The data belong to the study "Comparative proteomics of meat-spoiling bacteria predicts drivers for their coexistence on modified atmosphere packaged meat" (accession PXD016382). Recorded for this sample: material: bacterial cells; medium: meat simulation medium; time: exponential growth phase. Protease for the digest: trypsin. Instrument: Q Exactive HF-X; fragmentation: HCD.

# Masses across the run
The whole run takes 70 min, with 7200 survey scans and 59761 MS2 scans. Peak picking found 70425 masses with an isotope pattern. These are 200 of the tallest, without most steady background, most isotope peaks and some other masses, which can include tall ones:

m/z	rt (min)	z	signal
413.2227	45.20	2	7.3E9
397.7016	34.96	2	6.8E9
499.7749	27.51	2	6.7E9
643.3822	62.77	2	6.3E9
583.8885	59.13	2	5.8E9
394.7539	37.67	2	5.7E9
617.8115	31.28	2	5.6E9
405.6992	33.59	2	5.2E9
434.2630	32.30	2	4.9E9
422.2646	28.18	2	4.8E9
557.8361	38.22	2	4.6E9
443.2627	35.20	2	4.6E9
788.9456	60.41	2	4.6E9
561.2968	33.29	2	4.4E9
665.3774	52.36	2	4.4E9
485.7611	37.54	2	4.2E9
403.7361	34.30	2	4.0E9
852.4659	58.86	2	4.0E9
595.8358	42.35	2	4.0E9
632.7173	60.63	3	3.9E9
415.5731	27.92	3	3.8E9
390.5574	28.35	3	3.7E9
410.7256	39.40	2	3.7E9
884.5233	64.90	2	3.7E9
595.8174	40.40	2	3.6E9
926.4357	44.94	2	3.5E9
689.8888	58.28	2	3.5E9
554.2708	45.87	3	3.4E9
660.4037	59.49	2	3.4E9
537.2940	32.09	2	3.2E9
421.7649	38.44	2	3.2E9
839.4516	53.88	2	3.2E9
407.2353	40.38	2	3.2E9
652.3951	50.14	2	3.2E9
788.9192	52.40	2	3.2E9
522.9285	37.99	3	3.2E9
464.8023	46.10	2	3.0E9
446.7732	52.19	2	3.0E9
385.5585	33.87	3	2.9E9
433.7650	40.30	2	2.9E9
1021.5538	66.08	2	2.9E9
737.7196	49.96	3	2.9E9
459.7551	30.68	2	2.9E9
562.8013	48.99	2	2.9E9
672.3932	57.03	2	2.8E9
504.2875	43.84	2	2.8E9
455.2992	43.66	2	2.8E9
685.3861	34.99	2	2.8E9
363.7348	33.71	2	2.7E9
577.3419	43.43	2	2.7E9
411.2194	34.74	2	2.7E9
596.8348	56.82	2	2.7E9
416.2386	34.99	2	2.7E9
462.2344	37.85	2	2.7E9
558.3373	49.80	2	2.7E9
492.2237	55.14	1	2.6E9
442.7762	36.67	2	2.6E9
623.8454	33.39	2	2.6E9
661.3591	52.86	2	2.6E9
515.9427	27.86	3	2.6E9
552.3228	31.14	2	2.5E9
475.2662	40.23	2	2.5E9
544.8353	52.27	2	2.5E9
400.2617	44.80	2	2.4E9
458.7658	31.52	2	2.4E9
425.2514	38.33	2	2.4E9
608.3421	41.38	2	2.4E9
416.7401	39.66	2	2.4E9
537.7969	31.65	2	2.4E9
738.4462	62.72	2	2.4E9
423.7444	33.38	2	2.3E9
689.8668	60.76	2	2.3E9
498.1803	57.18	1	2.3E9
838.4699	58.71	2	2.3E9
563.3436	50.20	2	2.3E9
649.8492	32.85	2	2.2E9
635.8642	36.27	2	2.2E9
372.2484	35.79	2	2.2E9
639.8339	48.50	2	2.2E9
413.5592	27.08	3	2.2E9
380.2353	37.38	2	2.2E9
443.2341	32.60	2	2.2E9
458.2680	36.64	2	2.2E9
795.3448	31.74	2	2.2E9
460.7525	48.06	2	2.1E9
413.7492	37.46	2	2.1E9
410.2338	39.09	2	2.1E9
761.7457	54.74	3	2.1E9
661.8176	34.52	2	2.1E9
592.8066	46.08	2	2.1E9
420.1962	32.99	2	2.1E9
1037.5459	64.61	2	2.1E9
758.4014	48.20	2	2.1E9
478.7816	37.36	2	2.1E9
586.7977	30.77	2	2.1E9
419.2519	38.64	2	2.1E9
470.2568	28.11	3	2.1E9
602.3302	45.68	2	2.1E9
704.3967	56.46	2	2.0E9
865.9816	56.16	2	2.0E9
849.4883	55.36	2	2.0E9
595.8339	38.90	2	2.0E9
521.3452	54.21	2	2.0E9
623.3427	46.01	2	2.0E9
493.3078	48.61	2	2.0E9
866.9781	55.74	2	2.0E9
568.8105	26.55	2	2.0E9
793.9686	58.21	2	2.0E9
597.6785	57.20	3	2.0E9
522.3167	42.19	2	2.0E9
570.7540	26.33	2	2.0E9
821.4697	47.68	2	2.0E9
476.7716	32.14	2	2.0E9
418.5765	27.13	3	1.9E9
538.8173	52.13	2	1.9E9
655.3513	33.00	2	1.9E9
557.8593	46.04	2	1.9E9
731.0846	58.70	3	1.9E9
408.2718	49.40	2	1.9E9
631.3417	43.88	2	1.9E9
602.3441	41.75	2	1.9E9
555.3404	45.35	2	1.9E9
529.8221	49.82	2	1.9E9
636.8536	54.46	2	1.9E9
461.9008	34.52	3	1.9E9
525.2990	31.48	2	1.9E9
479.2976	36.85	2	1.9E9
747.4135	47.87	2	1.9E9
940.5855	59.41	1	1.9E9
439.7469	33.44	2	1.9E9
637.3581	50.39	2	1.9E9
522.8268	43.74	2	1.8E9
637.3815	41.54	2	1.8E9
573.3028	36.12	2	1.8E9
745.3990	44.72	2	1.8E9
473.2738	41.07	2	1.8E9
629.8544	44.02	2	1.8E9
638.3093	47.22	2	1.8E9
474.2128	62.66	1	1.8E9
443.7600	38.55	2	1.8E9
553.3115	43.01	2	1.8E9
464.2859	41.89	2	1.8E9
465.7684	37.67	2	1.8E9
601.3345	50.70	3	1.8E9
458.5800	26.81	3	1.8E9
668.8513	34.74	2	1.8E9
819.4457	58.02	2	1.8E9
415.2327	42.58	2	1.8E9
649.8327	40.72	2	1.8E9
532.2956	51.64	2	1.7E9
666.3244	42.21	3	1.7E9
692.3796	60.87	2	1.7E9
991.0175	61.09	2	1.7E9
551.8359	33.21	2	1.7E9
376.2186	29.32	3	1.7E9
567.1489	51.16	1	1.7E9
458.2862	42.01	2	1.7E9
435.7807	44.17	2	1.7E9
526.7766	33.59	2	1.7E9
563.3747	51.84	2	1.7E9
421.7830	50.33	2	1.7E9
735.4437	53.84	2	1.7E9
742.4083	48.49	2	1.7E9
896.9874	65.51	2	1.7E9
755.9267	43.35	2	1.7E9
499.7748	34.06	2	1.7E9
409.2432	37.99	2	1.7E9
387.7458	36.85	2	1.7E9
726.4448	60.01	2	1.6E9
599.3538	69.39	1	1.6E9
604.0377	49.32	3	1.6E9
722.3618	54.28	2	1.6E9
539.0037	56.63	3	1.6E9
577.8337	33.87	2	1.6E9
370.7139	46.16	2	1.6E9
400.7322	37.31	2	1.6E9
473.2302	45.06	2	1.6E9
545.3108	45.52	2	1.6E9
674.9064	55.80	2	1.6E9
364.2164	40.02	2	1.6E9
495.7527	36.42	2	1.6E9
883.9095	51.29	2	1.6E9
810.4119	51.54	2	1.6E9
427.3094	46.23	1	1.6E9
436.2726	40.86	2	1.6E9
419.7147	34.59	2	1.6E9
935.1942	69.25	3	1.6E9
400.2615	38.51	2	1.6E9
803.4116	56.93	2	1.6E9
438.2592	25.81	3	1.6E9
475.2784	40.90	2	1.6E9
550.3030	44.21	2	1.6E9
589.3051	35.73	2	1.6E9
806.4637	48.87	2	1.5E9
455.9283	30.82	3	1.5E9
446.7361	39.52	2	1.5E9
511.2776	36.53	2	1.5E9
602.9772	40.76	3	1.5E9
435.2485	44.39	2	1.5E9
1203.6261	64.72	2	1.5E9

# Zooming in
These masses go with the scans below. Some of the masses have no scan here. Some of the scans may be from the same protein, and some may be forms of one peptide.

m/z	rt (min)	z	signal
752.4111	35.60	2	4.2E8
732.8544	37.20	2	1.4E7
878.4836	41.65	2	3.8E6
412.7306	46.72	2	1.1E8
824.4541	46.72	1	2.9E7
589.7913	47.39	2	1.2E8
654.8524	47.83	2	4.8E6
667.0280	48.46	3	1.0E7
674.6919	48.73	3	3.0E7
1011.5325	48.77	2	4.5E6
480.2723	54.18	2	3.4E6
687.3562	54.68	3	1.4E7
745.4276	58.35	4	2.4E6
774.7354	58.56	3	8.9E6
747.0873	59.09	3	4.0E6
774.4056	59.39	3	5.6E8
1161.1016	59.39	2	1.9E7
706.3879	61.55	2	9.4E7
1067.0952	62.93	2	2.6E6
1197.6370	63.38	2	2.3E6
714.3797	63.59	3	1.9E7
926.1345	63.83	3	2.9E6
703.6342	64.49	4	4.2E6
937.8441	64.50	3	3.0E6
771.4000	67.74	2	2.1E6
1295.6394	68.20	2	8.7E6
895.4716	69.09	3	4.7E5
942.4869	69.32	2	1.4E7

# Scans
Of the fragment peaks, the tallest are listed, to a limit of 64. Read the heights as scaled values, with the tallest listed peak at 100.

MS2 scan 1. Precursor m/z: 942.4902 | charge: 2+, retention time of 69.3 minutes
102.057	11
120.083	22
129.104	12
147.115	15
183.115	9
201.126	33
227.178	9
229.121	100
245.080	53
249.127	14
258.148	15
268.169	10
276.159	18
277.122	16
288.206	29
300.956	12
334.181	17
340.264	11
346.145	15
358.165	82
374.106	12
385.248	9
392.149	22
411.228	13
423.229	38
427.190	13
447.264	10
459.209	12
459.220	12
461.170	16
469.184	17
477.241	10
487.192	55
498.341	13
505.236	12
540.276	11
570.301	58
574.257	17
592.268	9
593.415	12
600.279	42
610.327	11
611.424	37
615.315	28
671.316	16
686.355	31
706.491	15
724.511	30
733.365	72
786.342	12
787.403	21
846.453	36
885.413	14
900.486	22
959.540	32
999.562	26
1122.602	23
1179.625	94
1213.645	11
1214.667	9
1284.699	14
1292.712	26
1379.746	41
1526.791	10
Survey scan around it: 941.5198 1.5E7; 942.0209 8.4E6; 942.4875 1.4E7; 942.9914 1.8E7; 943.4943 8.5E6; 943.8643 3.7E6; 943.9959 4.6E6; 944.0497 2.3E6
Peaks accounted for: y1 = 147.115 | y2 = 276.159 | y3 = 423.229 | y4 = 570.301 | y5 = 733.365 | y6 = 846.453 | y7 = 959.540 | y8 = 1122.602 | y9 = 1179.625 | y10 = 1292.712 | y11 = 1379.746 | b2 = 229.121 | b3 = 358.165 | b4 = 505.236 | b5 = 592.268 | y1-H2O = 129.104 | y2-H2O = 258.148 | b5-H2O = 574.257 | a2 = 201.126 | a4 = 477.241 | internal LI = 227.178 | internal DE = 245.080 | internal EF-CO = 249.127 | internal EF = 277.122 | internal LGY = 334.181 | internal DEF = 392.149 | internal LGYL = 447.264 | immonium E = 102.057 | immonium F = 120.083
Interpretation: LDEFSLGYLIYFFEK
How sure: 99%

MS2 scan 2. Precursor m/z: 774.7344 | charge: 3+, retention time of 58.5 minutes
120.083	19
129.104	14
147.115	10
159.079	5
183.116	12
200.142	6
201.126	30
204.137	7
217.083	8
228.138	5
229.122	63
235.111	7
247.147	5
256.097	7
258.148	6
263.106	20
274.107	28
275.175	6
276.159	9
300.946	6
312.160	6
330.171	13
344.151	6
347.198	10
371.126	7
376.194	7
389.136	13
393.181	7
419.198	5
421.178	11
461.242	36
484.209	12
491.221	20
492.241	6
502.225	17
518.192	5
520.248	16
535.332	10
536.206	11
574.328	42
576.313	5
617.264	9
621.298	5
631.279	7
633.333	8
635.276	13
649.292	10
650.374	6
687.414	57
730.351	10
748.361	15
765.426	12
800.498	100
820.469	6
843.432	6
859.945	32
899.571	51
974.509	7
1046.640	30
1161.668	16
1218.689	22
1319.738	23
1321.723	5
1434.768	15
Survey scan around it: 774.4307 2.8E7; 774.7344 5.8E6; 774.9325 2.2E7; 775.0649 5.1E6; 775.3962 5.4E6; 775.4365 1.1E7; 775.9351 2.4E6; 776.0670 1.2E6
Peaks accounted for: y1 = 147.115 | y2 = 204.137 | y3 = 275.175 | y5 = 535.332 | y8 = 820.469 | y16++ = 859.945 | b2 = 263.106 | b3 = 376.194 | b4 = 491.221 | y1-H2O = 129.104 | y3-NH3 = 258.148 | y6-NH3 = 633.333 | a2 = 235.111 | immonium F = 120.083
Interpretation: FDIDIPSDEKNLDGLN[Deamidated]FLAGK
How sure: 85%

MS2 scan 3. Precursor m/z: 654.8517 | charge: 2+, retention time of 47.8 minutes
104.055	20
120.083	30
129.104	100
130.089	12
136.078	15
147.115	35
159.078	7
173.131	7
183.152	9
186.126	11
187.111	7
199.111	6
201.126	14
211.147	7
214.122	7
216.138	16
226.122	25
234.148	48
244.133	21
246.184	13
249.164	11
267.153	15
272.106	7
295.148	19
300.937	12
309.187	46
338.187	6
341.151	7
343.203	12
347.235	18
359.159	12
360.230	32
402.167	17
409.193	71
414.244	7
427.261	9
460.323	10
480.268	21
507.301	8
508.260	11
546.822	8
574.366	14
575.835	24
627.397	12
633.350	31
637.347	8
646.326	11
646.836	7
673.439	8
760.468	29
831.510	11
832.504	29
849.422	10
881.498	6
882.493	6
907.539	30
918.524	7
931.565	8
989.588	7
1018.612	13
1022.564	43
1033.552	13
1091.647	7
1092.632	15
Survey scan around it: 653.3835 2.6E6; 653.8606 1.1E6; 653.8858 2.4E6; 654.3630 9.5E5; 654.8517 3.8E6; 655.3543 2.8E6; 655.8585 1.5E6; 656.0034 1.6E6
Peaks accounted for: y1 = 147.115 | y2 = 234.148 | y3 = 347.235 | y4 = 460.323 | y5 = 574.366 | y6 = 673.439 | y7 = 760.468 | y8 = 907.539 | y9 = 1022.564 | y10++ = 575.835 | b3 = 402.167 | y1-H2O = 129.104 | y1-NH3 = 130.089 | y2-H2O = 216.138 | internal SVNI = 414.244 | immonium F = 120.083
Interpretation: [Carbamyl]-DKDFSVNIISK
How sure: 90%

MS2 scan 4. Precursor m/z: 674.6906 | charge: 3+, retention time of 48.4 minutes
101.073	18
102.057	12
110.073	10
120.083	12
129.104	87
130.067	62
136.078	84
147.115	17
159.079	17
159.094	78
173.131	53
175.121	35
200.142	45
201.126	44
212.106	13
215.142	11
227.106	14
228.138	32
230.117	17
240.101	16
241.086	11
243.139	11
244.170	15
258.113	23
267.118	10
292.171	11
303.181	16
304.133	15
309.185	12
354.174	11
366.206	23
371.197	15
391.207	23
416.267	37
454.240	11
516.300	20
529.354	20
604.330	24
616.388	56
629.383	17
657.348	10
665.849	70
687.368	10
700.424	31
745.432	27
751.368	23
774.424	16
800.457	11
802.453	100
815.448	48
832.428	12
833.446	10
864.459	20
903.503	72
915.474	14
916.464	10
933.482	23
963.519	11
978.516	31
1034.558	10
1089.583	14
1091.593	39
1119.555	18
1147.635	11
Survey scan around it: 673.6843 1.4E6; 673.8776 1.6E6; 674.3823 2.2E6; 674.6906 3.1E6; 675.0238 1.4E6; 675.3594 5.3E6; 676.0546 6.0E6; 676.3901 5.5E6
Peaks accounted for: y1 = 175.121 | y2 = 303.181 | y3 = 416.267 | y4 = 529.354 | y5 = 616.388 | y6 = 745.432 | y7 = 802.453 | y8 = 903.503 | y9 = 1089.583 | b2 = 292.171 | b7 = 832.428 | b8 = 933.482 | b9 = 1119.555 | b8-H2O = 915.474 | immonium Q = 101.073 | immonium E = 102.057 | immonium Y = 136.078 | immonium W = 159.094
Interpretation: KYPELNSTWTGESIIQR
How sure: 99%

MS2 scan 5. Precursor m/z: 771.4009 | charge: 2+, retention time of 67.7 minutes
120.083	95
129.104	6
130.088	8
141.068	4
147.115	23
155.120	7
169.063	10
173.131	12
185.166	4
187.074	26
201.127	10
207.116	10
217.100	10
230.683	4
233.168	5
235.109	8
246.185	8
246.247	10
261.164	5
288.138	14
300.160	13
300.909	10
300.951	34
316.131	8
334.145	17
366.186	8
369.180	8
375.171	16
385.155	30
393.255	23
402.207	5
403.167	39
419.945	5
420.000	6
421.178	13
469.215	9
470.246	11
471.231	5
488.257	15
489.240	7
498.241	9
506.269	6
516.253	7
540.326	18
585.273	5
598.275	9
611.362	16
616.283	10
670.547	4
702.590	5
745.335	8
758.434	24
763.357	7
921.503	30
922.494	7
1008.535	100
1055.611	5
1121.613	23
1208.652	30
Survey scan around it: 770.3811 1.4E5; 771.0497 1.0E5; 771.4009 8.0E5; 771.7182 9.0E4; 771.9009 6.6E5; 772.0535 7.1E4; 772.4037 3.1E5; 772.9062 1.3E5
Peaks accounted for: y1 = 147.115 | y2 = 246.185 | y3 = 393.255 | y4 = 540.326 | y5 = 611.362 | y6 = 758.434 | y7 = 921.503 | y8 = 1008.535 | y9 = 1121.613 | y10 = 1208.652 | b2 = 187.074 | b3 = 334.145 | b4 = 421.178 | y1-H2O = 129.104 | y1-NH3 = 130.088 | b2-H2O = 169.063 | b3-H2O = 316.131 | b4-H2O = 403.167 | b5-H2O = 516.253 | internal SI-CO = 173.131 | internal SI = 201.127 | internal FS-CO = 207.116 | internal FS-H2O = 217.100 | internal FS = 235.109 | internal FAF = 366.186 | internal SYFA = 469.215 | immonium F = 120.083
Interpretation: EGFSISYFAFFVK
How sure: 99%

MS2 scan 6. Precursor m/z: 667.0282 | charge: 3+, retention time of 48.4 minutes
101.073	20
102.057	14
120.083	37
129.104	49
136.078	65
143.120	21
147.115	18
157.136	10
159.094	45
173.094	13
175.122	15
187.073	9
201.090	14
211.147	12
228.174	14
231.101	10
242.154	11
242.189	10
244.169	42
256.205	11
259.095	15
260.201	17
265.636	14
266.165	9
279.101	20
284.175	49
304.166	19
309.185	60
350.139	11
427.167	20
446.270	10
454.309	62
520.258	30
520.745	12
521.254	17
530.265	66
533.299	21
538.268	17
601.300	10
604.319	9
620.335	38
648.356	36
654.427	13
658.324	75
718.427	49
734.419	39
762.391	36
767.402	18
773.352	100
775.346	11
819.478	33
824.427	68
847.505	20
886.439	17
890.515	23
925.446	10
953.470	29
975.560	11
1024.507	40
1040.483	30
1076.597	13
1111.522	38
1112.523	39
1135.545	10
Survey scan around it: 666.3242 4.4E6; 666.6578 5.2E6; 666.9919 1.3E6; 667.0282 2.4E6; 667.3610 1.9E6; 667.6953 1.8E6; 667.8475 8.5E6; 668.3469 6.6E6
Peaks accounted for: y1 = 147.115 | y2 = 260.201 | y4 = 446.270 | y5 = 533.299 | y6 = 620.335 | y7 = 767.402 | y8 = 824.427 | y9 = 953.470 | y10 = 1024.507 | b2 = 242.189 | b6 = 734.419 | b7 = 847.505 | b8 = 975.560 | y1-H2O = 129.104 | y11-NH3 = 1135.545 | immonium Q = 101.073 | immonium E = 102.057 | immonium F = 120.083 | immonium Y = 136.078
Interpretation: LKEISYIQAEGFSSGELK
How sure: 99%
Likely interfering peptide: KGFAEASAYDAIDGAPEER, 3+, precursor 666.32. Ions: y1 = 175.122 | y2 = 304.166 | y4 = 530.265 | y5 = 601.300 | b6 = 604.319 | y6 = 658.324 | b8 = 762.391 | y7 = 773.352 | y8 = 886.439 | b10 = 1040.483 | b11 = 1111.522

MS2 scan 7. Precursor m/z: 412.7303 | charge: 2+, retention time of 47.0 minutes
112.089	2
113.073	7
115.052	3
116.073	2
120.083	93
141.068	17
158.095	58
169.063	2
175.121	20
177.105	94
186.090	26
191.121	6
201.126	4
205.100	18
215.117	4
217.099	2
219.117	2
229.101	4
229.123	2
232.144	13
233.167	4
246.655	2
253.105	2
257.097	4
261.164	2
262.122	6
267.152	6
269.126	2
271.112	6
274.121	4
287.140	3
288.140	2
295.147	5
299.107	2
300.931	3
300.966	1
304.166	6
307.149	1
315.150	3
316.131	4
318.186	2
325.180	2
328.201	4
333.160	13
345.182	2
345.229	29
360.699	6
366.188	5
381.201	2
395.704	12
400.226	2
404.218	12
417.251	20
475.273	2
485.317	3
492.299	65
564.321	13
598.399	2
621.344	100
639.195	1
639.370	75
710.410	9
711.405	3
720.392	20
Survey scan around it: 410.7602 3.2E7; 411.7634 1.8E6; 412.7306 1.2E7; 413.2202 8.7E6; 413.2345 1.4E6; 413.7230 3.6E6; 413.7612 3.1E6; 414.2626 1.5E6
Peaks accounted for: y1 = 175.121 | y2 = 232.144 | y3 = 345.229 | y4 = 492.299 | y4++ = 246.655 | y5 = 639.370 | y6 = 710.410 | b2 = 186.090 | b3 = 333.160 | y2-NH3 = 215.117 | y3-NH3 = 328.201 | y4-NH3 = 475.273 | b2-NH3 = 169.063 | b3-H2O = 315.150 | b3-NH3 = 316.131 | a2 = 158.095 | precursor-NH3++ = 404.218 | internal AF-CO = 191.121 | internal AF = 219.117 | internal FL-CO = 233.167 | internal FL = 261.164 | internal FF-CO = 267.152 | internal FF = 295.147 | internal FLG = 318.186 | internal AFF = 366.188 | immonium R-NH3 = 112.089 | immonium F = 120.083
Interpretation: NAFFLGR
How sure: 99%
Likely interfering peptide: GFGFIER, 2+, precursor 413.22. Ions: b2 = 205.100 | b3 = 262.122 | y2 = 304.166 | y3 = 417.251 | y4 = 564.321 | y5 = 621.344

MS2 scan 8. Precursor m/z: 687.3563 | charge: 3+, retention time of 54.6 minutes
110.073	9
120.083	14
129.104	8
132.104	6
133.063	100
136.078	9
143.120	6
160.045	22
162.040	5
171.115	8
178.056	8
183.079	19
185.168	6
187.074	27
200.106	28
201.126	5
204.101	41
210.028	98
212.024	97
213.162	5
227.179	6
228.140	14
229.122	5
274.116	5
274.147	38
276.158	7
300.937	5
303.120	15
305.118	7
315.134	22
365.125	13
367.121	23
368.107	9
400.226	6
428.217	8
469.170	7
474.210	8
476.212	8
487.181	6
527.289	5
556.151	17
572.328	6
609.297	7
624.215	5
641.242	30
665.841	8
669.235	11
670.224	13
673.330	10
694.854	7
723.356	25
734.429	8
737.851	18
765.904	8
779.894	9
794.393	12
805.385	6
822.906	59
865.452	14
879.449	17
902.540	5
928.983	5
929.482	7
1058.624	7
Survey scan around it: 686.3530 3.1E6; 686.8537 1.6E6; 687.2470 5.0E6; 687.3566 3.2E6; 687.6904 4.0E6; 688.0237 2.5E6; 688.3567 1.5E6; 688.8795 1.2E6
Peaks accounted for: y1 = 133.063 | y2 = 204.101 | b2 = 200.106 | b3 = 315.134 | b4 = 428.217 | b5 = 527.289 | b12++ = 673.330 | b13++ = 737.851 | b14++ = 794.393 | b15++ = 822.906 | b16++ = 879.449 | b17++ = 928.983 | y2-NH3 = 187.074 | b2-NH3 = 183.079 | a4 = 400.226 | immonium H = 110.073 | b17++ M+1 = 929.482
Interpretation: AQDIVQVHDMAHELGIVAN
How sure: 99%

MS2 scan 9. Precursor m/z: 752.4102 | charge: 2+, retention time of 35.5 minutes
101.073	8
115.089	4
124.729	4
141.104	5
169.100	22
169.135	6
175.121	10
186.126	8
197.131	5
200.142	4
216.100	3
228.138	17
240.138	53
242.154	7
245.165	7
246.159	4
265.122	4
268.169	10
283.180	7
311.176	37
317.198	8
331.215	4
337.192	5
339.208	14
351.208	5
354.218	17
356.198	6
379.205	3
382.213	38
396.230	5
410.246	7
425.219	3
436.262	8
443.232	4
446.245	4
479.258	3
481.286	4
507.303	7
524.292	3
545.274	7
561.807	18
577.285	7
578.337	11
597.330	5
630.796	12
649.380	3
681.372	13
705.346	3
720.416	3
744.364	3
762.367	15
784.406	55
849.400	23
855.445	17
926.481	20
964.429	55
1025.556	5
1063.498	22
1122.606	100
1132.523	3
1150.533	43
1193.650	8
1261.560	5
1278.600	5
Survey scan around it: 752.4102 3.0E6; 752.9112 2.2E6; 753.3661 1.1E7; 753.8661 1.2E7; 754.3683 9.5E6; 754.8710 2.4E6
Peaks accounted for: y1 = 175.121 | y5 = 545.274 | y8 = 784.406 | y9 = 855.445 | y10 = 926.481 | y11 = 1025.556 | y12 = 1122.606 | y12++ = 561.807 | y13 = 1193.650 | y13++ = 597.330 | y15++ = 681.372 | b3 = 240.138 | b4 = 311.176 | b5 = 382.213 | b7 = 578.337 | b8 = 649.380 | b9 = 720.416 | a2 = 115.089 | a4 = 283.180 | a5 = 354.218 | internal AP-CO = 141.104 | internal AP = 169.100 | internal PV-CO = 169.135 | internal PV = 197.131 | internal VAA = 242.154 | internal APV = 268.169 | internal PAAP = 337.192 | internal AAPV = 339.208 | internal PAAPV = 436.262 | internal PAAPVA = 507.303
Interpretation: AAPAAPVAAPAAPTGDR
How sure: 99%
Likely interfering peptide: GGIQSVDSGQMEAAR, 2+, precursor 753.37. Ions: b3 = 228.138 | y2 = 246.159 | y3 = 317.198 | b4 = 356.198 | b5 = 443.232 | y4 = 446.245 | y5 = 577.285 | y6 = 705.346 | b8 = 744.364 | y7 = 762.367 | y8 = 849.400 | y9 = 964.429 | y10 = 1063.498 | y11 = 1150.533 | y12 = 1278.600

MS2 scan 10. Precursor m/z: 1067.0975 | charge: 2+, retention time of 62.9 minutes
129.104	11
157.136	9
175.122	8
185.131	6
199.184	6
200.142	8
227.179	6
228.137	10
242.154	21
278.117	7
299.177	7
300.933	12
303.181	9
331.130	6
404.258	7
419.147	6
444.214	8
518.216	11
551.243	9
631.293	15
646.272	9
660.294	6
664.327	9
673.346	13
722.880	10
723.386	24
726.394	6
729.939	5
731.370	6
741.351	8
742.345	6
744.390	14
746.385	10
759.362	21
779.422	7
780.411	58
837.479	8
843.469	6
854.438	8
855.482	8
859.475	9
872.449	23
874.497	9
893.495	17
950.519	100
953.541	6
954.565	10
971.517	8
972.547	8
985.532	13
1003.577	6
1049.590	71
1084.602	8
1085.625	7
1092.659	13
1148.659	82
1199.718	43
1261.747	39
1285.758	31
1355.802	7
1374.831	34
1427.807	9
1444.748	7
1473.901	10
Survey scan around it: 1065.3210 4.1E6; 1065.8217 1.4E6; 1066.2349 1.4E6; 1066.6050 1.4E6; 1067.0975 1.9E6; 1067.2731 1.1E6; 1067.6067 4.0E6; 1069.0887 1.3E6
Peaks accounted for: y1 = 175.122 | y3 = 303.181 | y7 = 723.386 | y8 = 780.411 | y9 = 893.495 | y10 = 950.519 | y11 = 1049.590 | y12 = 1148.659 | y13 = 1261.747 | y14 = 1374.831 | y15 = 1473.901 | b2 = 242.154 | b4 = 444.214 | b6 = 660.294 | b7 = 759.362 | b8 = 872.449 | b9 = 985.532 | b10 = 1084.602 | b7-H2O = 741.351 | b8-H2O = 854.438 | a7 = 731.370 | internal LI-CO = 199.184 | internal LI = 227.179 | internal GIG = 228.137 | internal QSD = 331.130 | internal SDSE = 419.147
Interpretation: IQSDSEVLIVVGIGGSYLGAR
How sure: 99%

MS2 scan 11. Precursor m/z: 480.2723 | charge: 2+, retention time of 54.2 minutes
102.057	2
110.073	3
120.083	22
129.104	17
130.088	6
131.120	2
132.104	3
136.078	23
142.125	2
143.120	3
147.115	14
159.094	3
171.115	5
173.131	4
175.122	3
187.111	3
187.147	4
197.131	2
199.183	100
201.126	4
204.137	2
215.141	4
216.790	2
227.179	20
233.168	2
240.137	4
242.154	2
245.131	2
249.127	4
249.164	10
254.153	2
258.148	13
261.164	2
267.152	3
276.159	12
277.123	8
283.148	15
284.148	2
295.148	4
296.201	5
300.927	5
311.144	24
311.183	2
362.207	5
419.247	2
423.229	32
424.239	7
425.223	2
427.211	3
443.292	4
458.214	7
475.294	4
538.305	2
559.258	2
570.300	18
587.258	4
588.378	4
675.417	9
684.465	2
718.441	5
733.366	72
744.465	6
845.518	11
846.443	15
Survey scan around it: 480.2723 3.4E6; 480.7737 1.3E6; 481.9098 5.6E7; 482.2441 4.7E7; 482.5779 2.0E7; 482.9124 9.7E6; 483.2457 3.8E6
Compared with scan 1, this peptide measures about 924.44 Da lighter. Shared peaks include that scan's y1, y2, y3, y4, y5 and y6.
Peaks accounted for: y1 = 147.115 | y2 = 276.159 | y3 = 423.229 | y4 = 570.300 | y5 = 733.366 | y6 = 846.443 | b2 = 227.179 | y1-H2O = 129.104 | y1-NH3 = 130.088 | y2-H2O = 258.148 | a2 = 199.183 | internal FE-CO = 249.127 | internal FF-CO = 267.152 | internal FE = 277.123 | internal YF-CO = 283.148 | internal FF = 295.148 | internal YF = 311.144 | internal YFF = 458.214 | internal YFFE = 587.258 | immonium E = 102.057 | immonium F = 120.083 | immonium Y = 136.078
Interpretation: LIYFFEK
How sure: 99%

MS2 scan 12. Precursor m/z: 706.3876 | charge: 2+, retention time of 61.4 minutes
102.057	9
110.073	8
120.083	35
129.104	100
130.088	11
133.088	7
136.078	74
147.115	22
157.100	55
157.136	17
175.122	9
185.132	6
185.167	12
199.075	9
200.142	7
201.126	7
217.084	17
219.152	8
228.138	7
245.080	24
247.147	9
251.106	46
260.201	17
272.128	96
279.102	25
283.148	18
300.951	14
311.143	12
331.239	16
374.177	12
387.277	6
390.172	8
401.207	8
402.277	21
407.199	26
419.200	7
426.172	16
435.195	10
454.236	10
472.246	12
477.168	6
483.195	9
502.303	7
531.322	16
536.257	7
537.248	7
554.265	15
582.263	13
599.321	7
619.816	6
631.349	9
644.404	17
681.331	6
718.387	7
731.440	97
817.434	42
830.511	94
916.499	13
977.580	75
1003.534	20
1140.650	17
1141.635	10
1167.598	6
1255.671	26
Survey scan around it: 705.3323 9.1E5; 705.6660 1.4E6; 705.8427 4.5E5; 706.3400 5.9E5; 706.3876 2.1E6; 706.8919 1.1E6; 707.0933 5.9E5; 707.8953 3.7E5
Peaks accounted for: y1 = 147.115 | y2 = 260.201 | y3 = 331.239 | y4 = 402.277 | y5 = 531.322 | y6 = 644.404 | y7 = 731.440 | y8 = 830.511 | y9 = 977.580 | y10 = 1140.650 | y11 = 1255.671 | b2 = 157.100 | b3 = 272.128 | b4 = 435.195 | b5 = 582.263 | b6 = 681.331 | y1-NH3 = 130.088 | a2 = 129.104 | a4 = 407.199 | a5 = 554.265 | internal AL-CO = 157.136 | internal AL = 185.132 | internal SL = 201.126 | internal FV-CO = 219.152 | internal FV = 247.147 | internal DY-CO = 251.106 | internal DY = 279.102 | internal YF-CO = 283.148 | internal YF = 311.143 | internal SLEA = 401.207 | internal DYF = 426.172 | immonium E = 102.057 | immonium F = 120.083 | immonium Y = 136.078
Interpretation: GVDYFVSLEAALK
How sure: 99%

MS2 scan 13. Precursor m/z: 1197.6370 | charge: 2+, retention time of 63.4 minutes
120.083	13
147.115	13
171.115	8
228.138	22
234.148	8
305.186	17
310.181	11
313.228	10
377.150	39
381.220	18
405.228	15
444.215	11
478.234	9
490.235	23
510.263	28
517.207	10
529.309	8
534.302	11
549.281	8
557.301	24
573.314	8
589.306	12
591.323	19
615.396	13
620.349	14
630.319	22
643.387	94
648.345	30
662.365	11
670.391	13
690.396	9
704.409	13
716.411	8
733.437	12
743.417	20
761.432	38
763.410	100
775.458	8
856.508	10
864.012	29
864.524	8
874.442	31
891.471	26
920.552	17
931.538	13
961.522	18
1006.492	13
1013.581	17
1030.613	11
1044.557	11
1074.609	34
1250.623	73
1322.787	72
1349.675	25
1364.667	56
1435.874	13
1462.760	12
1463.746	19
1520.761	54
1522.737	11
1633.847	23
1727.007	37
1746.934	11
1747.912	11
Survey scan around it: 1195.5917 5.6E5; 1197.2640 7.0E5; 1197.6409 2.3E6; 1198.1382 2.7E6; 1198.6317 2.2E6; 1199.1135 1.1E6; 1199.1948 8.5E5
Peaks accounted for: y1 = 147.115 | y2 = 310.181 | y3 = 381.220 | y4 = 510.263 | y7 = 763.410 | y8 = 891.471 | y9 = 1006.492 | y11 = 1250.623 | y12 = 1364.667 | y13 = 1463.746 | y14 = 1520.761 | y15 = 1633.847 | y16 = 1746.934 | b2 = 171.115 | b3 = 228.138 | b7 = 648.345 | b8 = 761.432 | b10 = 931.538 | b11 = 1030.613 | y5-H2O = 591.323 | y8-NH3 = 874.442 | b8-H2O = 743.417 | b9-H2O = 856.508 | a7 = 620.349 | a8 = 733.437 | immonium F = 120.083
Interpretation: AVGLSGYLLGVNPFDQPGVEAYK
How sure: 95%
Likely interfering peptide: NDFLVSAWLGTM[Oxidation]GC[Carbamidomethyl]ALPGAIASK, 2+, precursor 1198.11. Ions: y2 = 234.148 | y3 = 305.186 | b3 = 377.150 | b4 = 490.235 | b5 = 589.306 | y7 = 643.387 | y14 = 1349.675 | y15 = 1462.760

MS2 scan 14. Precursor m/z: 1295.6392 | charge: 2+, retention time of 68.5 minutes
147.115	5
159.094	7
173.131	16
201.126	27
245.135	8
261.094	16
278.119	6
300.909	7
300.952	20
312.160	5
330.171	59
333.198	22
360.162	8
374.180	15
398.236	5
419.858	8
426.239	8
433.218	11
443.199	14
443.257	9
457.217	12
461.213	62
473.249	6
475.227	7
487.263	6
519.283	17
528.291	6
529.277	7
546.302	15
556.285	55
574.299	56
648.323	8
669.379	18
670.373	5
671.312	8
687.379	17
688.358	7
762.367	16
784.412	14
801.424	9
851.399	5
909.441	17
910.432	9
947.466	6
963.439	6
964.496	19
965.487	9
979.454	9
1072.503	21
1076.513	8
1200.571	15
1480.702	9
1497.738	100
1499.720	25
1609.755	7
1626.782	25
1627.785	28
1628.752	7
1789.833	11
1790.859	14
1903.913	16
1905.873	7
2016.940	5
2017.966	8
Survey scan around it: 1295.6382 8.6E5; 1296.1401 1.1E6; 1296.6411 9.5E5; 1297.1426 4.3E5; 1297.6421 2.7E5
Peaks accounted for: y1 = 147.115 | y2 = 333.198 | y3 = 519.283 | y4 = 648.323 | y5 = 762.367 | y6 = 909.441 | y7 = 1072.503 | y8 = 1200.571 | y11 = 1497.738 | y12 = 1626.782 | y13 = 1789.833 | y14 = 1903.913 | b2 = 201.126 | b3 = 330.171 | b4 = 461.213 | b5 = 574.299 | b6 = 687.379 | b7 = 801.424 | b8 = 964.496 | y11-NH3 = 1480.702 | y12-NH3 = 1609.755 | b3-H2O = 312.160 | b4-H2O = 443.199 | b5-H2O = 556.285 | b6-H2O = 669.379 | b8-NH3 = 947.466 | b9-NH3 = 1076.513 | a2 = 173.131 | a4 = 433.218 | a5 = 546.302 | internal ML = 245.135 | internal EM = 261.094 | internal NY = 278.119 | internal VEM = 360.162 | internal EML = 374.180 | internal PSLQ = 426.239 | internal VEML = 473.249 | internal EMLI = 487.263 | immonium W = 159.094 | y12 M+1 = 1627.785
Interpretation: TVEMLINYEPSLQYFNEWWK
How sure: 99%

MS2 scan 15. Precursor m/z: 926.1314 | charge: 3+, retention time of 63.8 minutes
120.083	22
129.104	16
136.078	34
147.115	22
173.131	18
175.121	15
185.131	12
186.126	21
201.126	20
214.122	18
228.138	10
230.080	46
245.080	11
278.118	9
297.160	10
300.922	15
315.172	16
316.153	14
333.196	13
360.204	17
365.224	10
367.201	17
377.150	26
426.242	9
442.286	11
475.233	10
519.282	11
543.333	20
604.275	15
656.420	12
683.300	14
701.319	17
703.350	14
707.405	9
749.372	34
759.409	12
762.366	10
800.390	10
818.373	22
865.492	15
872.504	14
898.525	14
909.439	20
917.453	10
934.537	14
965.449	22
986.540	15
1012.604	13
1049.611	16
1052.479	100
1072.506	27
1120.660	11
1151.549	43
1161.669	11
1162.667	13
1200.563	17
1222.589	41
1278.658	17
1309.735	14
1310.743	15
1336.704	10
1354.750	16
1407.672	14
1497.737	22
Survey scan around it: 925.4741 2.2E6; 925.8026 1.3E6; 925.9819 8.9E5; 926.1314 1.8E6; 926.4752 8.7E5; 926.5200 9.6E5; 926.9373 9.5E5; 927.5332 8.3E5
Peaks accounted for: y1 = 147.115 | y2 = 333.196 | y3 = 519.282 | y5 = 762.366 | y6 = 909.439 | y7 = 1072.506 | y8 = 1200.563 | y11 = 1497.737 | y11++ = 749.372 | b2 = 186.126 | b8 = 872.504 | b9 = 986.540 | b11 = 1278.658 | y1-H2O = 129.104 | y4-NH3++ = 316.153 | internal PSLQ = 426.242 | immonium F = 120.083 | immonium Y = 136.078
Interpretation: GKTVEMLINYEPSLQYFNEWWK selected as M+1
How sure: 99%

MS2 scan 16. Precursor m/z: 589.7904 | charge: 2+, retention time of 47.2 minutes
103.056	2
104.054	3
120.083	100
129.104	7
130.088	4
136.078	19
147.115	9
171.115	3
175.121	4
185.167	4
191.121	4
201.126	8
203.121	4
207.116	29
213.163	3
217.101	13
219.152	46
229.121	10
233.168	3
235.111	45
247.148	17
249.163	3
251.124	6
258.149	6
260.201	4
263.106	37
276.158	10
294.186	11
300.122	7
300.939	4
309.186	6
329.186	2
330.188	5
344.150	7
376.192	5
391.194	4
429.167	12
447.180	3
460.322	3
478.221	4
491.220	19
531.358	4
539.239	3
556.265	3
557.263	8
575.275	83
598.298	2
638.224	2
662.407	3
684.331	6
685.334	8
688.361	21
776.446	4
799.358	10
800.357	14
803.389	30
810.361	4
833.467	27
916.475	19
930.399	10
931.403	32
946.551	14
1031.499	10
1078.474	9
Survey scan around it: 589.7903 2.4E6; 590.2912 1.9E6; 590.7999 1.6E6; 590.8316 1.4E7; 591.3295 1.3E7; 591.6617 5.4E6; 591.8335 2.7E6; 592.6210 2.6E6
Against scan 2, this peptide measures about 1143.62 Da lighter. The peaks in common include scan 2's b2, b3, b4 and y1.
Peaks accounted for: y1 = 147.115 | y2 = 276.158 | y4 = 478.221 | y5 = 575.275 | y6 = 688.361 | y7 = 803.389 | y8 = 916.475 | y9 = 1031.499 | b2 = 263.106 | b3 = 376.192 | b4 = 491.220 | y1-H2O = 129.104 | y1-NH3 = 130.088 | y2-H2O = 258.149 | y5-H2O = 557.263 | a2 = 235.111 | internal DI-CO = 201.126 | internal DI = 229.121 | internal PSD = 300.122 | internal DID = 344.150 | internal PSDE = 429.167 | immonium F = 120.083
Interpretation: FDIDIPSDEK
How sure: 99%

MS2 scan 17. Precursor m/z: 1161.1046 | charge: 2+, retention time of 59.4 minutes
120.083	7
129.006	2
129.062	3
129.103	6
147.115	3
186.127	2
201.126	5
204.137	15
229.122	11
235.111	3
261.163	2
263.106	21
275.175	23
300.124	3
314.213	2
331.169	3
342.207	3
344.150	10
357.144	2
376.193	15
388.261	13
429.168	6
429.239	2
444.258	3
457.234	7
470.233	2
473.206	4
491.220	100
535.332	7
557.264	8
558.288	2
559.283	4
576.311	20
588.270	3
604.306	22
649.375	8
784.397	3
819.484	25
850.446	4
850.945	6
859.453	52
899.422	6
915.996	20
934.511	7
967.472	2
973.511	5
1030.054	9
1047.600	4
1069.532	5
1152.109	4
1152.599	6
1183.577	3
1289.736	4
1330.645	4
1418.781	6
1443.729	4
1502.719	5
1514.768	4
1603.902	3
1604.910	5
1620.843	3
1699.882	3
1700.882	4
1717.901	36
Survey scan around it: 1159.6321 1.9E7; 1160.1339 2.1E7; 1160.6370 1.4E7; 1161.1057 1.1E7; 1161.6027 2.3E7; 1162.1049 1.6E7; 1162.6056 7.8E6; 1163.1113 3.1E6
Compared with scan 2, this peptide measures about 0.99 Da lighter. Recurring here: scan 2's b2, b3, b4, y1, y2, y3 and y5. Moved by the same mass, divided by the ion's charge: scan 2's y8 to 819.484, y16++ to 859.453.
Peaks accounted for: y1 = 147.115 | y2 = 204.137 | y3 = 275.175 | y4 = 388.261 | y5 = 535.332 | y6 = 649.375 | y8 = 819.484 | y9 = 934.511 | y10 = 1047.600 | y12 = 1289.736 | y13 = 1418.781 | y15 = 1620.843 | y16 = 1717.901 | y16++ = 859.453 | y17++ = 915.996 | y18++ = 973.511 | y19++ = 1030.054 | b2 = 263.106 | b3 = 376.193 | b4 = 491.220 | b5 = 604.306 | b13 = 1502.719 | b17++ = 967.472 | y1-H2O = 129.103 | y2-H2O = 186.127 | y16-H2O = 1699.882 | y16-NH3 = 1700.882 | y16-H2O++ = 850.446 | y16-NH3++ = 850.945 | b4-H2O = 473.206 | a2 = 235.111 | a5 = 576.311 | precursor-NH3++ = 1152.599 | internal DI-CO = 201.126 | internal DI = 229.122 | internal FL = 261.163 | internal PSD = 300.124 | internal IDI = 342.207 | internal DID = 344.150 | internal PSDE = 429.168 | internal DIDI = 457.234 | internal PSDEK = 557.264 | immonium F = 120.083
Interpretation: FDIDIPSDEKNLDGLNFLAGK
How sure: 99%

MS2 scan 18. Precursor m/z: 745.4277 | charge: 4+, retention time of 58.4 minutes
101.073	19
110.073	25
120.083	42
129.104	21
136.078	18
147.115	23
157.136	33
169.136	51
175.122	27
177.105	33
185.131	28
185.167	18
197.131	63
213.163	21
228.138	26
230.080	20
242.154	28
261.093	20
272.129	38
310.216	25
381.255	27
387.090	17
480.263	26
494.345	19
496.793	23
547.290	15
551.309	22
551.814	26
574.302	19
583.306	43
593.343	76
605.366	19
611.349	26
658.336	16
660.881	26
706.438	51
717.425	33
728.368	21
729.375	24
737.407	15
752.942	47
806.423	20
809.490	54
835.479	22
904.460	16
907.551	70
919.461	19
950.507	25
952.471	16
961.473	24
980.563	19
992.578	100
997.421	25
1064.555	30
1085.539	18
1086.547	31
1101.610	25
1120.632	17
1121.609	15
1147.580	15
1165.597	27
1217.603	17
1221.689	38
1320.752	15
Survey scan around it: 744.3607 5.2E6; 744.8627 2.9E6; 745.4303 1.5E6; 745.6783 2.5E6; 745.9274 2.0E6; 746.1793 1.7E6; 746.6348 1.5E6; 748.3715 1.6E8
Peaks accounted for: y1 = 175.122 | y8 = 992.578 | y8++ = 496.793 | y9 = 1120.632 | y10 = 1221.689 | y10++ = 611.349 | y11 = 1320.752 | y11++ = 660.881 | y12++ = 717.425 | y13++ = 752.942 | y14++ = 809.490 | y16++ = 907.551 | y16+++ = 605.366 | b5 = 480.263 | b6 = 593.343 | b7 = 706.438 | b8 = 835.479 | b9 = 950.507 | b10 = 1064.555 | b11 = 1165.597 | b11++ = 583.306 | y9-H2O++ = 551.814 | b11-H2O = 1147.580 | b11-H2O++ = 574.302 | internal IA-CO = 157.136 | internal PV-CO = 169.136 | internal IA = 185.131 | internal VI-CO = 185.167 | internal PV = 197.131 | internal VI = 213.163 | internal DN = 230.080 | internal QL = 242.154 | internal PVI = 310.216 | internal PVIA = 381.255 | internal PVIAL = 494.345 | immonium Q = 101.073 | immonium H = 110.073
Interpretation: HGTIALIEDNTPVIALVTQPHTQLQIR
How sure: 99%

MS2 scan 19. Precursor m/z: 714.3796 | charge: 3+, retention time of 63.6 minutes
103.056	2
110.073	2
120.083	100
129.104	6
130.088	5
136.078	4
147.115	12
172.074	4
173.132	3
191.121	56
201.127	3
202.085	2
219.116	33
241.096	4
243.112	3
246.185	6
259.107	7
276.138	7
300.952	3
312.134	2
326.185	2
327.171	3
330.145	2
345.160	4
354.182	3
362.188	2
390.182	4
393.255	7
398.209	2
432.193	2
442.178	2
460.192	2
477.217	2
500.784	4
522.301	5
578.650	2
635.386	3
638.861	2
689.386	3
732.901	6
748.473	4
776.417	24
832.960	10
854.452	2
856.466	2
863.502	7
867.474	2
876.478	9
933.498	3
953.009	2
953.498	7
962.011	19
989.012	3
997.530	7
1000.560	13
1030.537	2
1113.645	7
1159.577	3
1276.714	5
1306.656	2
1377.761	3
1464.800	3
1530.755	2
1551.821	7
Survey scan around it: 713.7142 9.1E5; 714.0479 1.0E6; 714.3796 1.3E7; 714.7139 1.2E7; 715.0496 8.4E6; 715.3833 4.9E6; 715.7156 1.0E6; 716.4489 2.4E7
Peaks accounted for: y1 = 147.115 | y2 = 246.185 | y3 = 393.255 | y4 = 522.301 | y5 = 635.386 | y6 = 748.473 | y7 = 863.502 | y8 = 1000.560 | y8++ = 500.784 | y9 = 1113.645 | y10 = 1276.714 | y10++ = 638.861 | y11 = 1377.761 | y11++ = 689.386 | y12 = 1464.800 | y12++ = 732.901 | y13 = 1551.821 | y13++ = 776.417 | y14++ = 832.960 | y15++ = 876.478 | y16++ = 933.498 | y17++ = 962.011 | y18++ = 997.530 | b2 = 219.116 | b3 = 276.138 | b4 = 390.182 | b5 = 477.217 | y1-H2O = 129.104 | y1-NH3 = 130.088 | y15-H2O++ = 867.474 | y17-H2O++ = 953.009 | y17-NH3++ = 953.498 | y18-NH3++ = 989.012 | b5-NH3 = 460.192 | a2 = 191.121 | a4 = 362.188 | internal GN = 172.074 | internal SI-CO = 173.132 | internal SI = 201.127 | internal NS = 202.085 | internal GNS-H2O = 241.096 | internal AGN = 243.112 | internal GNS = 259.107 | internal AGNS = 330.145 | immonium H = 110.073 | immonium F = 120.083 | immonium Y = 136.078
Interpretation: FAGNSISSTYLHDLIEFVK
How sure: 99%

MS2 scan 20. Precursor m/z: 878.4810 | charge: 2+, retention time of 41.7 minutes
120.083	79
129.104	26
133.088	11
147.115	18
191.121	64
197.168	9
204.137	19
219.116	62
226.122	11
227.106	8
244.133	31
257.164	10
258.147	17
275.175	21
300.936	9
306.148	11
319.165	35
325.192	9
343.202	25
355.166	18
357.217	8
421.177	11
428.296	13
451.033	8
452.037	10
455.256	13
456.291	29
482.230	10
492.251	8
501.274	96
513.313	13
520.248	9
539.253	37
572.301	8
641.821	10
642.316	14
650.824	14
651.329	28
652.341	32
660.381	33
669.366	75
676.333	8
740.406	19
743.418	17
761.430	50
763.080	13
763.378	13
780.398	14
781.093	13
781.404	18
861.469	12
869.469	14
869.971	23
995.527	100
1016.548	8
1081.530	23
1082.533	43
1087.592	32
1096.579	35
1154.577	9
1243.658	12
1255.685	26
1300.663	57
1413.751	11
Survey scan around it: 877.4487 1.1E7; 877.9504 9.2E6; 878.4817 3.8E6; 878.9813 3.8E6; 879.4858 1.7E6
Peaks accounted for: y1 = 147.115 | y2 = 275.175 | y4 = 501.274 | y6 = 669.366 | y7 = 740.406 | y10 = 995.527 | y11 = 1096.579 | y12 = 1243.658 | y13 = 1300.663 | y14 = 1413.751 | b2 = 244.133 | b3 = 343.202 | b4 = 456.291 | b5 = 513.313 | b6 = 660.381 | b7 = 761.430 | b10 = 1016.548 | b11 = 1087.592 | b13 = 1255.685 | y1-H2O = 129.104 | y2-H2O = 257.164 | y2-NH3 = 258.147 | y6-NH3 = 652.341 | b2-H2O = 226.122 | b2-NH3 = 227.106 | b3-H2O = 325.192 | b7-H2O = 743.418 | precursor-H2O++ = 869.469 | precursor-NH3++ = 869.971 | internal GFT = 306.148 | internal PEQ = 355.166 | immonium F = 120.083
Interpretation: KDVLGFTPSAAPAPEQK
How sure: 99%

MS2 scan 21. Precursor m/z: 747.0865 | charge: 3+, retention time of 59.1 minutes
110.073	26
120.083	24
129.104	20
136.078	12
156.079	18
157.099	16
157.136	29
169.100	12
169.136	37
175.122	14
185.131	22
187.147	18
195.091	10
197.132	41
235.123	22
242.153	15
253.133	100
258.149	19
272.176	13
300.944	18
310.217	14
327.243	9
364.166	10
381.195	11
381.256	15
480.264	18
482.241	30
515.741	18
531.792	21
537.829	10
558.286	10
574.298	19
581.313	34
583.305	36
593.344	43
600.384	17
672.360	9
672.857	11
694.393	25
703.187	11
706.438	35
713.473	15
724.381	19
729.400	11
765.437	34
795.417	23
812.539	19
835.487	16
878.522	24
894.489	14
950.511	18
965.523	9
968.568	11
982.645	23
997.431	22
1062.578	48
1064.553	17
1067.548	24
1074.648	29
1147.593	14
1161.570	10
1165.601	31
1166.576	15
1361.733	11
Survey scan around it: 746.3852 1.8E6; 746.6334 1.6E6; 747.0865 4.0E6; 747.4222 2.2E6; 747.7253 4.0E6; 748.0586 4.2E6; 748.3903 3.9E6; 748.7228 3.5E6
Compared with scan 18, this peptide measures about 739.44 Da lighter. Recurring here: that scan's b5, b6, b7, b8, b9, b10, b11 and b11++. Moved by the same mass, divided by the ion's charge: that scan's y8 to 253.133 (y2 here), y9 to 381.195 (y3 here), y10 to 482.241 (y4 here), y11 to 581.313 (y5 here), y16++ to 537.829 (y10++ here).
Peaks accounted for: y1 = 156.079 | y2 = 253.133 | y3 = 381.195 | y4 = 482.241 | y5 = 581.313 | y6 = 694.393 | y7 = 765.437 | y8 = 878.522 | y10 = 1074.648 | y10++ = 537.829 | b2 = 195.091 | b5 = 480.264 | b6 = 593.344 | b7 = 706.438 | b8 = 835.487 | b9 = 950.511 | b10 = 1064.553 | b11 = 1165.601 | b11++ = 583.305 | b13 = 1361.733 | y2-H2O = 235.123 | y3-NH3 = 364.166 | b11-H2O = 1147.593 | b11-H2O++ = 574.298 | b13-H2O++ = 672.360 | b13-NH3++ = 672.857 | b14-NH3++ = 729.400 | internal IA-CO = 157.136 | internal PV-CO = 169.136 | internal IA = 185.131 | internal PV = 197.132 | internal PVI = 310.217 | internal PVIA = 381.256 | immonium H = 110.073
Interpretation: HGTIALIEDNTPVIALVTQPH
How sure: 99%

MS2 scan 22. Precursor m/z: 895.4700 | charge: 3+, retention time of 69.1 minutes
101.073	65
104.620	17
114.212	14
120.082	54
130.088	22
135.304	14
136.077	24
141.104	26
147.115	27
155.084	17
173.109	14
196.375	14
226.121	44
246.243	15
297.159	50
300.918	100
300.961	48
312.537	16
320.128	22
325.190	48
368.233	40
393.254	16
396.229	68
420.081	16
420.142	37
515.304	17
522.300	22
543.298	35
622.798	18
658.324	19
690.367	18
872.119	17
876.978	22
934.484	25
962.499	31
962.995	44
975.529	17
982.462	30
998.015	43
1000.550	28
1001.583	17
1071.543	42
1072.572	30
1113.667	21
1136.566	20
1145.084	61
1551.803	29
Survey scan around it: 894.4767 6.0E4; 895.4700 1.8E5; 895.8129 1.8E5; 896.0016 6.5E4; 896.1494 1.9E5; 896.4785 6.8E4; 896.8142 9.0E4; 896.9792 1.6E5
Against scan 19, this peptide measures about 543.27 Da heavier. Shared peaks include that scan's y1, y3, y4, y8 and y13.
Peaks accounted for: y1 = 147.115 | y3 = 393.254 | y4 = 522.300 | y8 = 1000.550 | y13 = 1551.803 | y17++ = 962.499 | y18++ = 998.015 | y19++ = 1071.543 | y20++ = 1145.084 | b3 = 297.159 | b4 = 396.229 | b5 = 543.298 | b6 = 690.367 | y1-NH3 = 130.088 | y20-NH3++ = 1136.566 | a2 = 141.104 | a4 = 368.233 | a5 = 515.304 | internal PQ = 226.121 | internal PQV = 325.190 | immonium Q = 101.073 | immonium F = 120.082 | immonium Y = 136.077 | y17++ M+1 = 962.995
Interpretation: APQVFFAGN[Deamidated]SISSTYLHDLIEFVK
How sure: 75%

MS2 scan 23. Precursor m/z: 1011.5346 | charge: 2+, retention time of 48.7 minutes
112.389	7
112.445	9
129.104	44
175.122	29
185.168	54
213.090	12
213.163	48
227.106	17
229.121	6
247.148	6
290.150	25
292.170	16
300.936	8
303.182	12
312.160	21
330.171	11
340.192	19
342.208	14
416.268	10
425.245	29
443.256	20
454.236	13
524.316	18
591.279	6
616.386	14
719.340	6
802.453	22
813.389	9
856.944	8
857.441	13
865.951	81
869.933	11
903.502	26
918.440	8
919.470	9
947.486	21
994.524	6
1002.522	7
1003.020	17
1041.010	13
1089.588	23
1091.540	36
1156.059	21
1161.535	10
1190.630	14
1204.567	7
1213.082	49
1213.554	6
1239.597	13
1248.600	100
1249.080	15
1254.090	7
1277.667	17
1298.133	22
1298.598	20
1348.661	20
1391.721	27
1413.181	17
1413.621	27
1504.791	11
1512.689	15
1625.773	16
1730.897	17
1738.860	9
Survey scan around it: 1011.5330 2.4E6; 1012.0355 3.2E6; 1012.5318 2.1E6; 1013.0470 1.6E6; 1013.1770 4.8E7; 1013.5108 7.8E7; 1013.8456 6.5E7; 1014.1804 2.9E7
Same neutral mass as scan 4, in a different charge state and at about the same time. The peaks in common include scan 4's b2, y1, y2, y3, y5, y7, y8 and y9.
Peaks accounted for: y1 = 175.122 | y2 = 303.182 | y3 = 416.268 | y5 = 616.386 | y7 = 802.453 | y8 = 903.502 | y9 = 1089.588 | y10 = 1190.630 | y11 = 1277.667 | y12 = 1391.721 | y13 = 1504.791 | y15 = 1730.897 | y15++ = 865.951 | y16++ = 947.486 | b2 = 292.170 | y15-H2O++ = 856.944 | y15-NH3++ = 857.441 | precursor-H2O++ = 1002.522 | precursor-NH3++ = 1003.020 | internal ESI-H2O = 312.160 | internal ESI = 330.171 | internal PEL = 340.192 | internal ESII = 443.256 | internal PELN = 454.236
Interpretation: KYPELNSTWTGESIIQR
How sure: 99%

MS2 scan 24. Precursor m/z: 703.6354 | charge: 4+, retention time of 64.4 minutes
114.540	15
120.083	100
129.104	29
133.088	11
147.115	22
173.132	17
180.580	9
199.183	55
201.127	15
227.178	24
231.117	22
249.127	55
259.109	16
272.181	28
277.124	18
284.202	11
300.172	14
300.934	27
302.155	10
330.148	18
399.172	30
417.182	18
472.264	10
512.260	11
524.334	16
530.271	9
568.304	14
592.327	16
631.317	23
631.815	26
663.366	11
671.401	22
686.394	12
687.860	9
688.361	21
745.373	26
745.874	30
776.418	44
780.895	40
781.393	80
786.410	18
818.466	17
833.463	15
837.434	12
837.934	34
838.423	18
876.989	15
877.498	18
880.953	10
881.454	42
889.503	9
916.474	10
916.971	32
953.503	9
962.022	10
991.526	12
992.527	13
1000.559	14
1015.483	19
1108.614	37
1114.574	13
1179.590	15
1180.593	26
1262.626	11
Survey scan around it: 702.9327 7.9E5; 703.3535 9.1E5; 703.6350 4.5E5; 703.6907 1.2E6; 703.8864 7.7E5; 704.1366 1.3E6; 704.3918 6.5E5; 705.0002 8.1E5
Against scan 19, this peptide measures about 670.40 Da heavier. Shared peaks include that scan's y1, y8 and y13++. Moved by the same mass: scan 19's b2 to 889.503 (b8 here).
Peaks accounted for: y1 = 147.115 | y8 = 1000.559 | y13++ = 776.418 | b6 = 671.401 | b7 = 818.466 | b8 = 889.503 | y1-H2O = 129.104 | y17-NH3++ = 953.503 | immonium F = 120.083
Interpretation: KAPQVFFAGNSISSTYLHDLIEFVK
How sure: 90%
Likely interfering peptide: ILGMGDVMSLIEK, 2+, precursor 703.39. Ions: b2 = 227.178 | b3 = 284.202 | b5 = 472.264 | y9 = 991.526 | y11 = 1179.590

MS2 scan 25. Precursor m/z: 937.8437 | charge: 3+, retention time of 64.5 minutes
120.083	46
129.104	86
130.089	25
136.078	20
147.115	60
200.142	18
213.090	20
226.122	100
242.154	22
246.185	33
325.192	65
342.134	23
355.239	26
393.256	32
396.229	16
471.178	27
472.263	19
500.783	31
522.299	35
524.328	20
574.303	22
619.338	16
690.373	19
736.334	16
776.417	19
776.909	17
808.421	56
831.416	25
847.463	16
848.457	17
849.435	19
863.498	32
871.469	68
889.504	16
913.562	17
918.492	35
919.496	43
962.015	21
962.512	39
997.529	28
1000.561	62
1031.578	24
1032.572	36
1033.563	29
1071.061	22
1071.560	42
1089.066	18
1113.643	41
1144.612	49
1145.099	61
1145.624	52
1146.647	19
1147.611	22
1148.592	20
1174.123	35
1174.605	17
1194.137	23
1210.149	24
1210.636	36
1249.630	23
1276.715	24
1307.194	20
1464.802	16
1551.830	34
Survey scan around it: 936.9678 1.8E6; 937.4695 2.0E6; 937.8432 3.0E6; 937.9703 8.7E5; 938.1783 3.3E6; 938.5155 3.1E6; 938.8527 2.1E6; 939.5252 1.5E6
The same neutral mass as scan 24, at another charge and at about the same time. Shared peaks include scan 24's b8, y1, y8 and y13++.
Peaks accounted for: y1 = 147.115 | y2 = 246.185 | y3 = 393.256 | y4 = 522.299 | y7 = 863.498 | y8 = 1000.561 | y8++ = 500.783 | y9 = 1113.643 | y10 = 1276.715 | y12 = 1464.802 | y13 = 1551.830 | y13++ = 776.417 | y17++ = 962.015 | y18++ = 997.529 | y19++ = 1071.061 | y20++ = 1144.612 | y21++ = 1194.137 | y23+++ = 871.469 | b2 = 200.142 | b5 = 524.328 | b8 = 889.504 | b11 = 1147.611 | b11++ = 574.303 | b20++ = 1089.066 | b21++ = 1145.624 | b22++ = 1210.149 | y1-H2O = 129.104 | y1-NH3 = 130.089 | internal PQ = 226.122 | internal PQV = 325.192 | internal APQV = 396.229 | internal PQVF = 472.263 | internal PQVFFA = 690.373 | immonium F = 120.083 | immonium Y = 136.078 | y17++ M+1 = 962.512 | y19++ M+1 = 1071.560
Interpretation: KAPQVFFAGNSISSTYLHDLIEFVK
How sure: 99%

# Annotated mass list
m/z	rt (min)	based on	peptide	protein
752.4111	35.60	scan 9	AAPAAPVAAPAAPTGDR	Dihydrolipoamide acetyltransferase component of pyruvate dehydrogenase complex (A0A1D2L7B2)
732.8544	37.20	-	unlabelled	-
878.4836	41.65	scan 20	KDVLGFTPSAAPAPEQK	Dihydrolipoamide acetyltransferase component of pyruvate dehydrogenase complex (A0A1D2L7B2)
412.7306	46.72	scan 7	NAFFLGR	glmS
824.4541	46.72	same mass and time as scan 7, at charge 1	NAFFLGR	glmS
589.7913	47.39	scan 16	FDIDIPSDEK	pgi
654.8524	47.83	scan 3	[Carbamyl]-DKDFSVNIISK	pgi
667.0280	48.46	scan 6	LKEISYIQAEGFSSGELK	glmS
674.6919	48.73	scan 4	KYPELNSTWTGESIIQR	Dihydrolipoamide acetyltransferase component of pyruvate dehydrogenase complex (A0A1D2L7B2)
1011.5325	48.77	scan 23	KYPELNSTWTGESIIQR	Dihydrolipoamide acetyltransferase component of pyruvate dehydrogenase complex (A0A1D2L7B2)
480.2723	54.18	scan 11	LIYFFEK	pgi
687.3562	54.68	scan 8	AQDIVQVHDMAHELGIVAN	glmS
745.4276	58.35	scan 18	HGTIALIEDNTPVIALVTQPHTQLQIR	glmS
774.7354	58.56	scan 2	FDIDIPSDEKNLDGLN[Deamidated]FLAGK	pgi
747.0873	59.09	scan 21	HGTIALIEDNTPVIALVTQPH	glmS
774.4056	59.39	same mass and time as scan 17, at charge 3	FDIDIPSDEKNLDGLNFLAGK	pgi
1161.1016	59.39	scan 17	FDIDIPSDEKNLDGLNFLAGK	pgi
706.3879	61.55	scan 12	GVDYFVSLEAALK	glmS
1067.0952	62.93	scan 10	IQSDSEVLIVVGIGGSYLGAR	pgi
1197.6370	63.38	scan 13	AVGLSGYLLGVNPFDQPGVEAYK	pgi
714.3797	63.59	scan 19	FAGNSISSTYLHDLIEFVK	pgi
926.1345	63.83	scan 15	GKTVEMLINYEPSLQYFNEWWK selected as M+1	pgi
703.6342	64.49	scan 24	KAPQVFFAGNSISSTYLHDLIEFVK	pgi
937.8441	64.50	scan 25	KAPQVFFAGNSISSTYLHDLIEFVK	pgi
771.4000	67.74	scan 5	EGFSISYFAFFVK	Dihydrolipoamide acetyltransferase component of pyruvate dehydrogenase complex (A0A1D2L7B2)
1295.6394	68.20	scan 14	TVEMLINYEPSLQYFNEWWK	pgi
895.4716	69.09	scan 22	APQVFFAGN[Deamidated]SISSTYLHDLIEFVK (uncertain)	pgi, if the peptide is right
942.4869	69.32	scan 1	LDEFSLGYLIYFFEK	pgi

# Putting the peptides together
- Scans 1, 2, 3, 10, 11, 13, 14, 15, 16, 17, 19, 24 and 25: 11 peptides of Glucose-6-phosphate isomerase (pgi, A0A1D2LA04). These scans cover residues 69-89, 109-144, 264-285, 336-356 and 388-425 of its 450 residues. Scan 22 may belong here too.
- Scans 4, 5, 9, 20 and 23: 4 peptides of Dihydrolipoamide acetyltransferase component of pyruvate dehydrogenase complex (CNY62_01960, A0A1D2L7B2). These scans cover residues 107-123, 156-172, 252-264 and 272-288 of its 430 residues.
- Scans 6, 7, 8, 12, 18 and 21: 6 peptides of Glutamine--fructose-6-phosphate aminotransferase [isomerizing] (glmS, A0A1D2L2N9). These scans cover residues 420-438 and 463-527 of its 601 residues.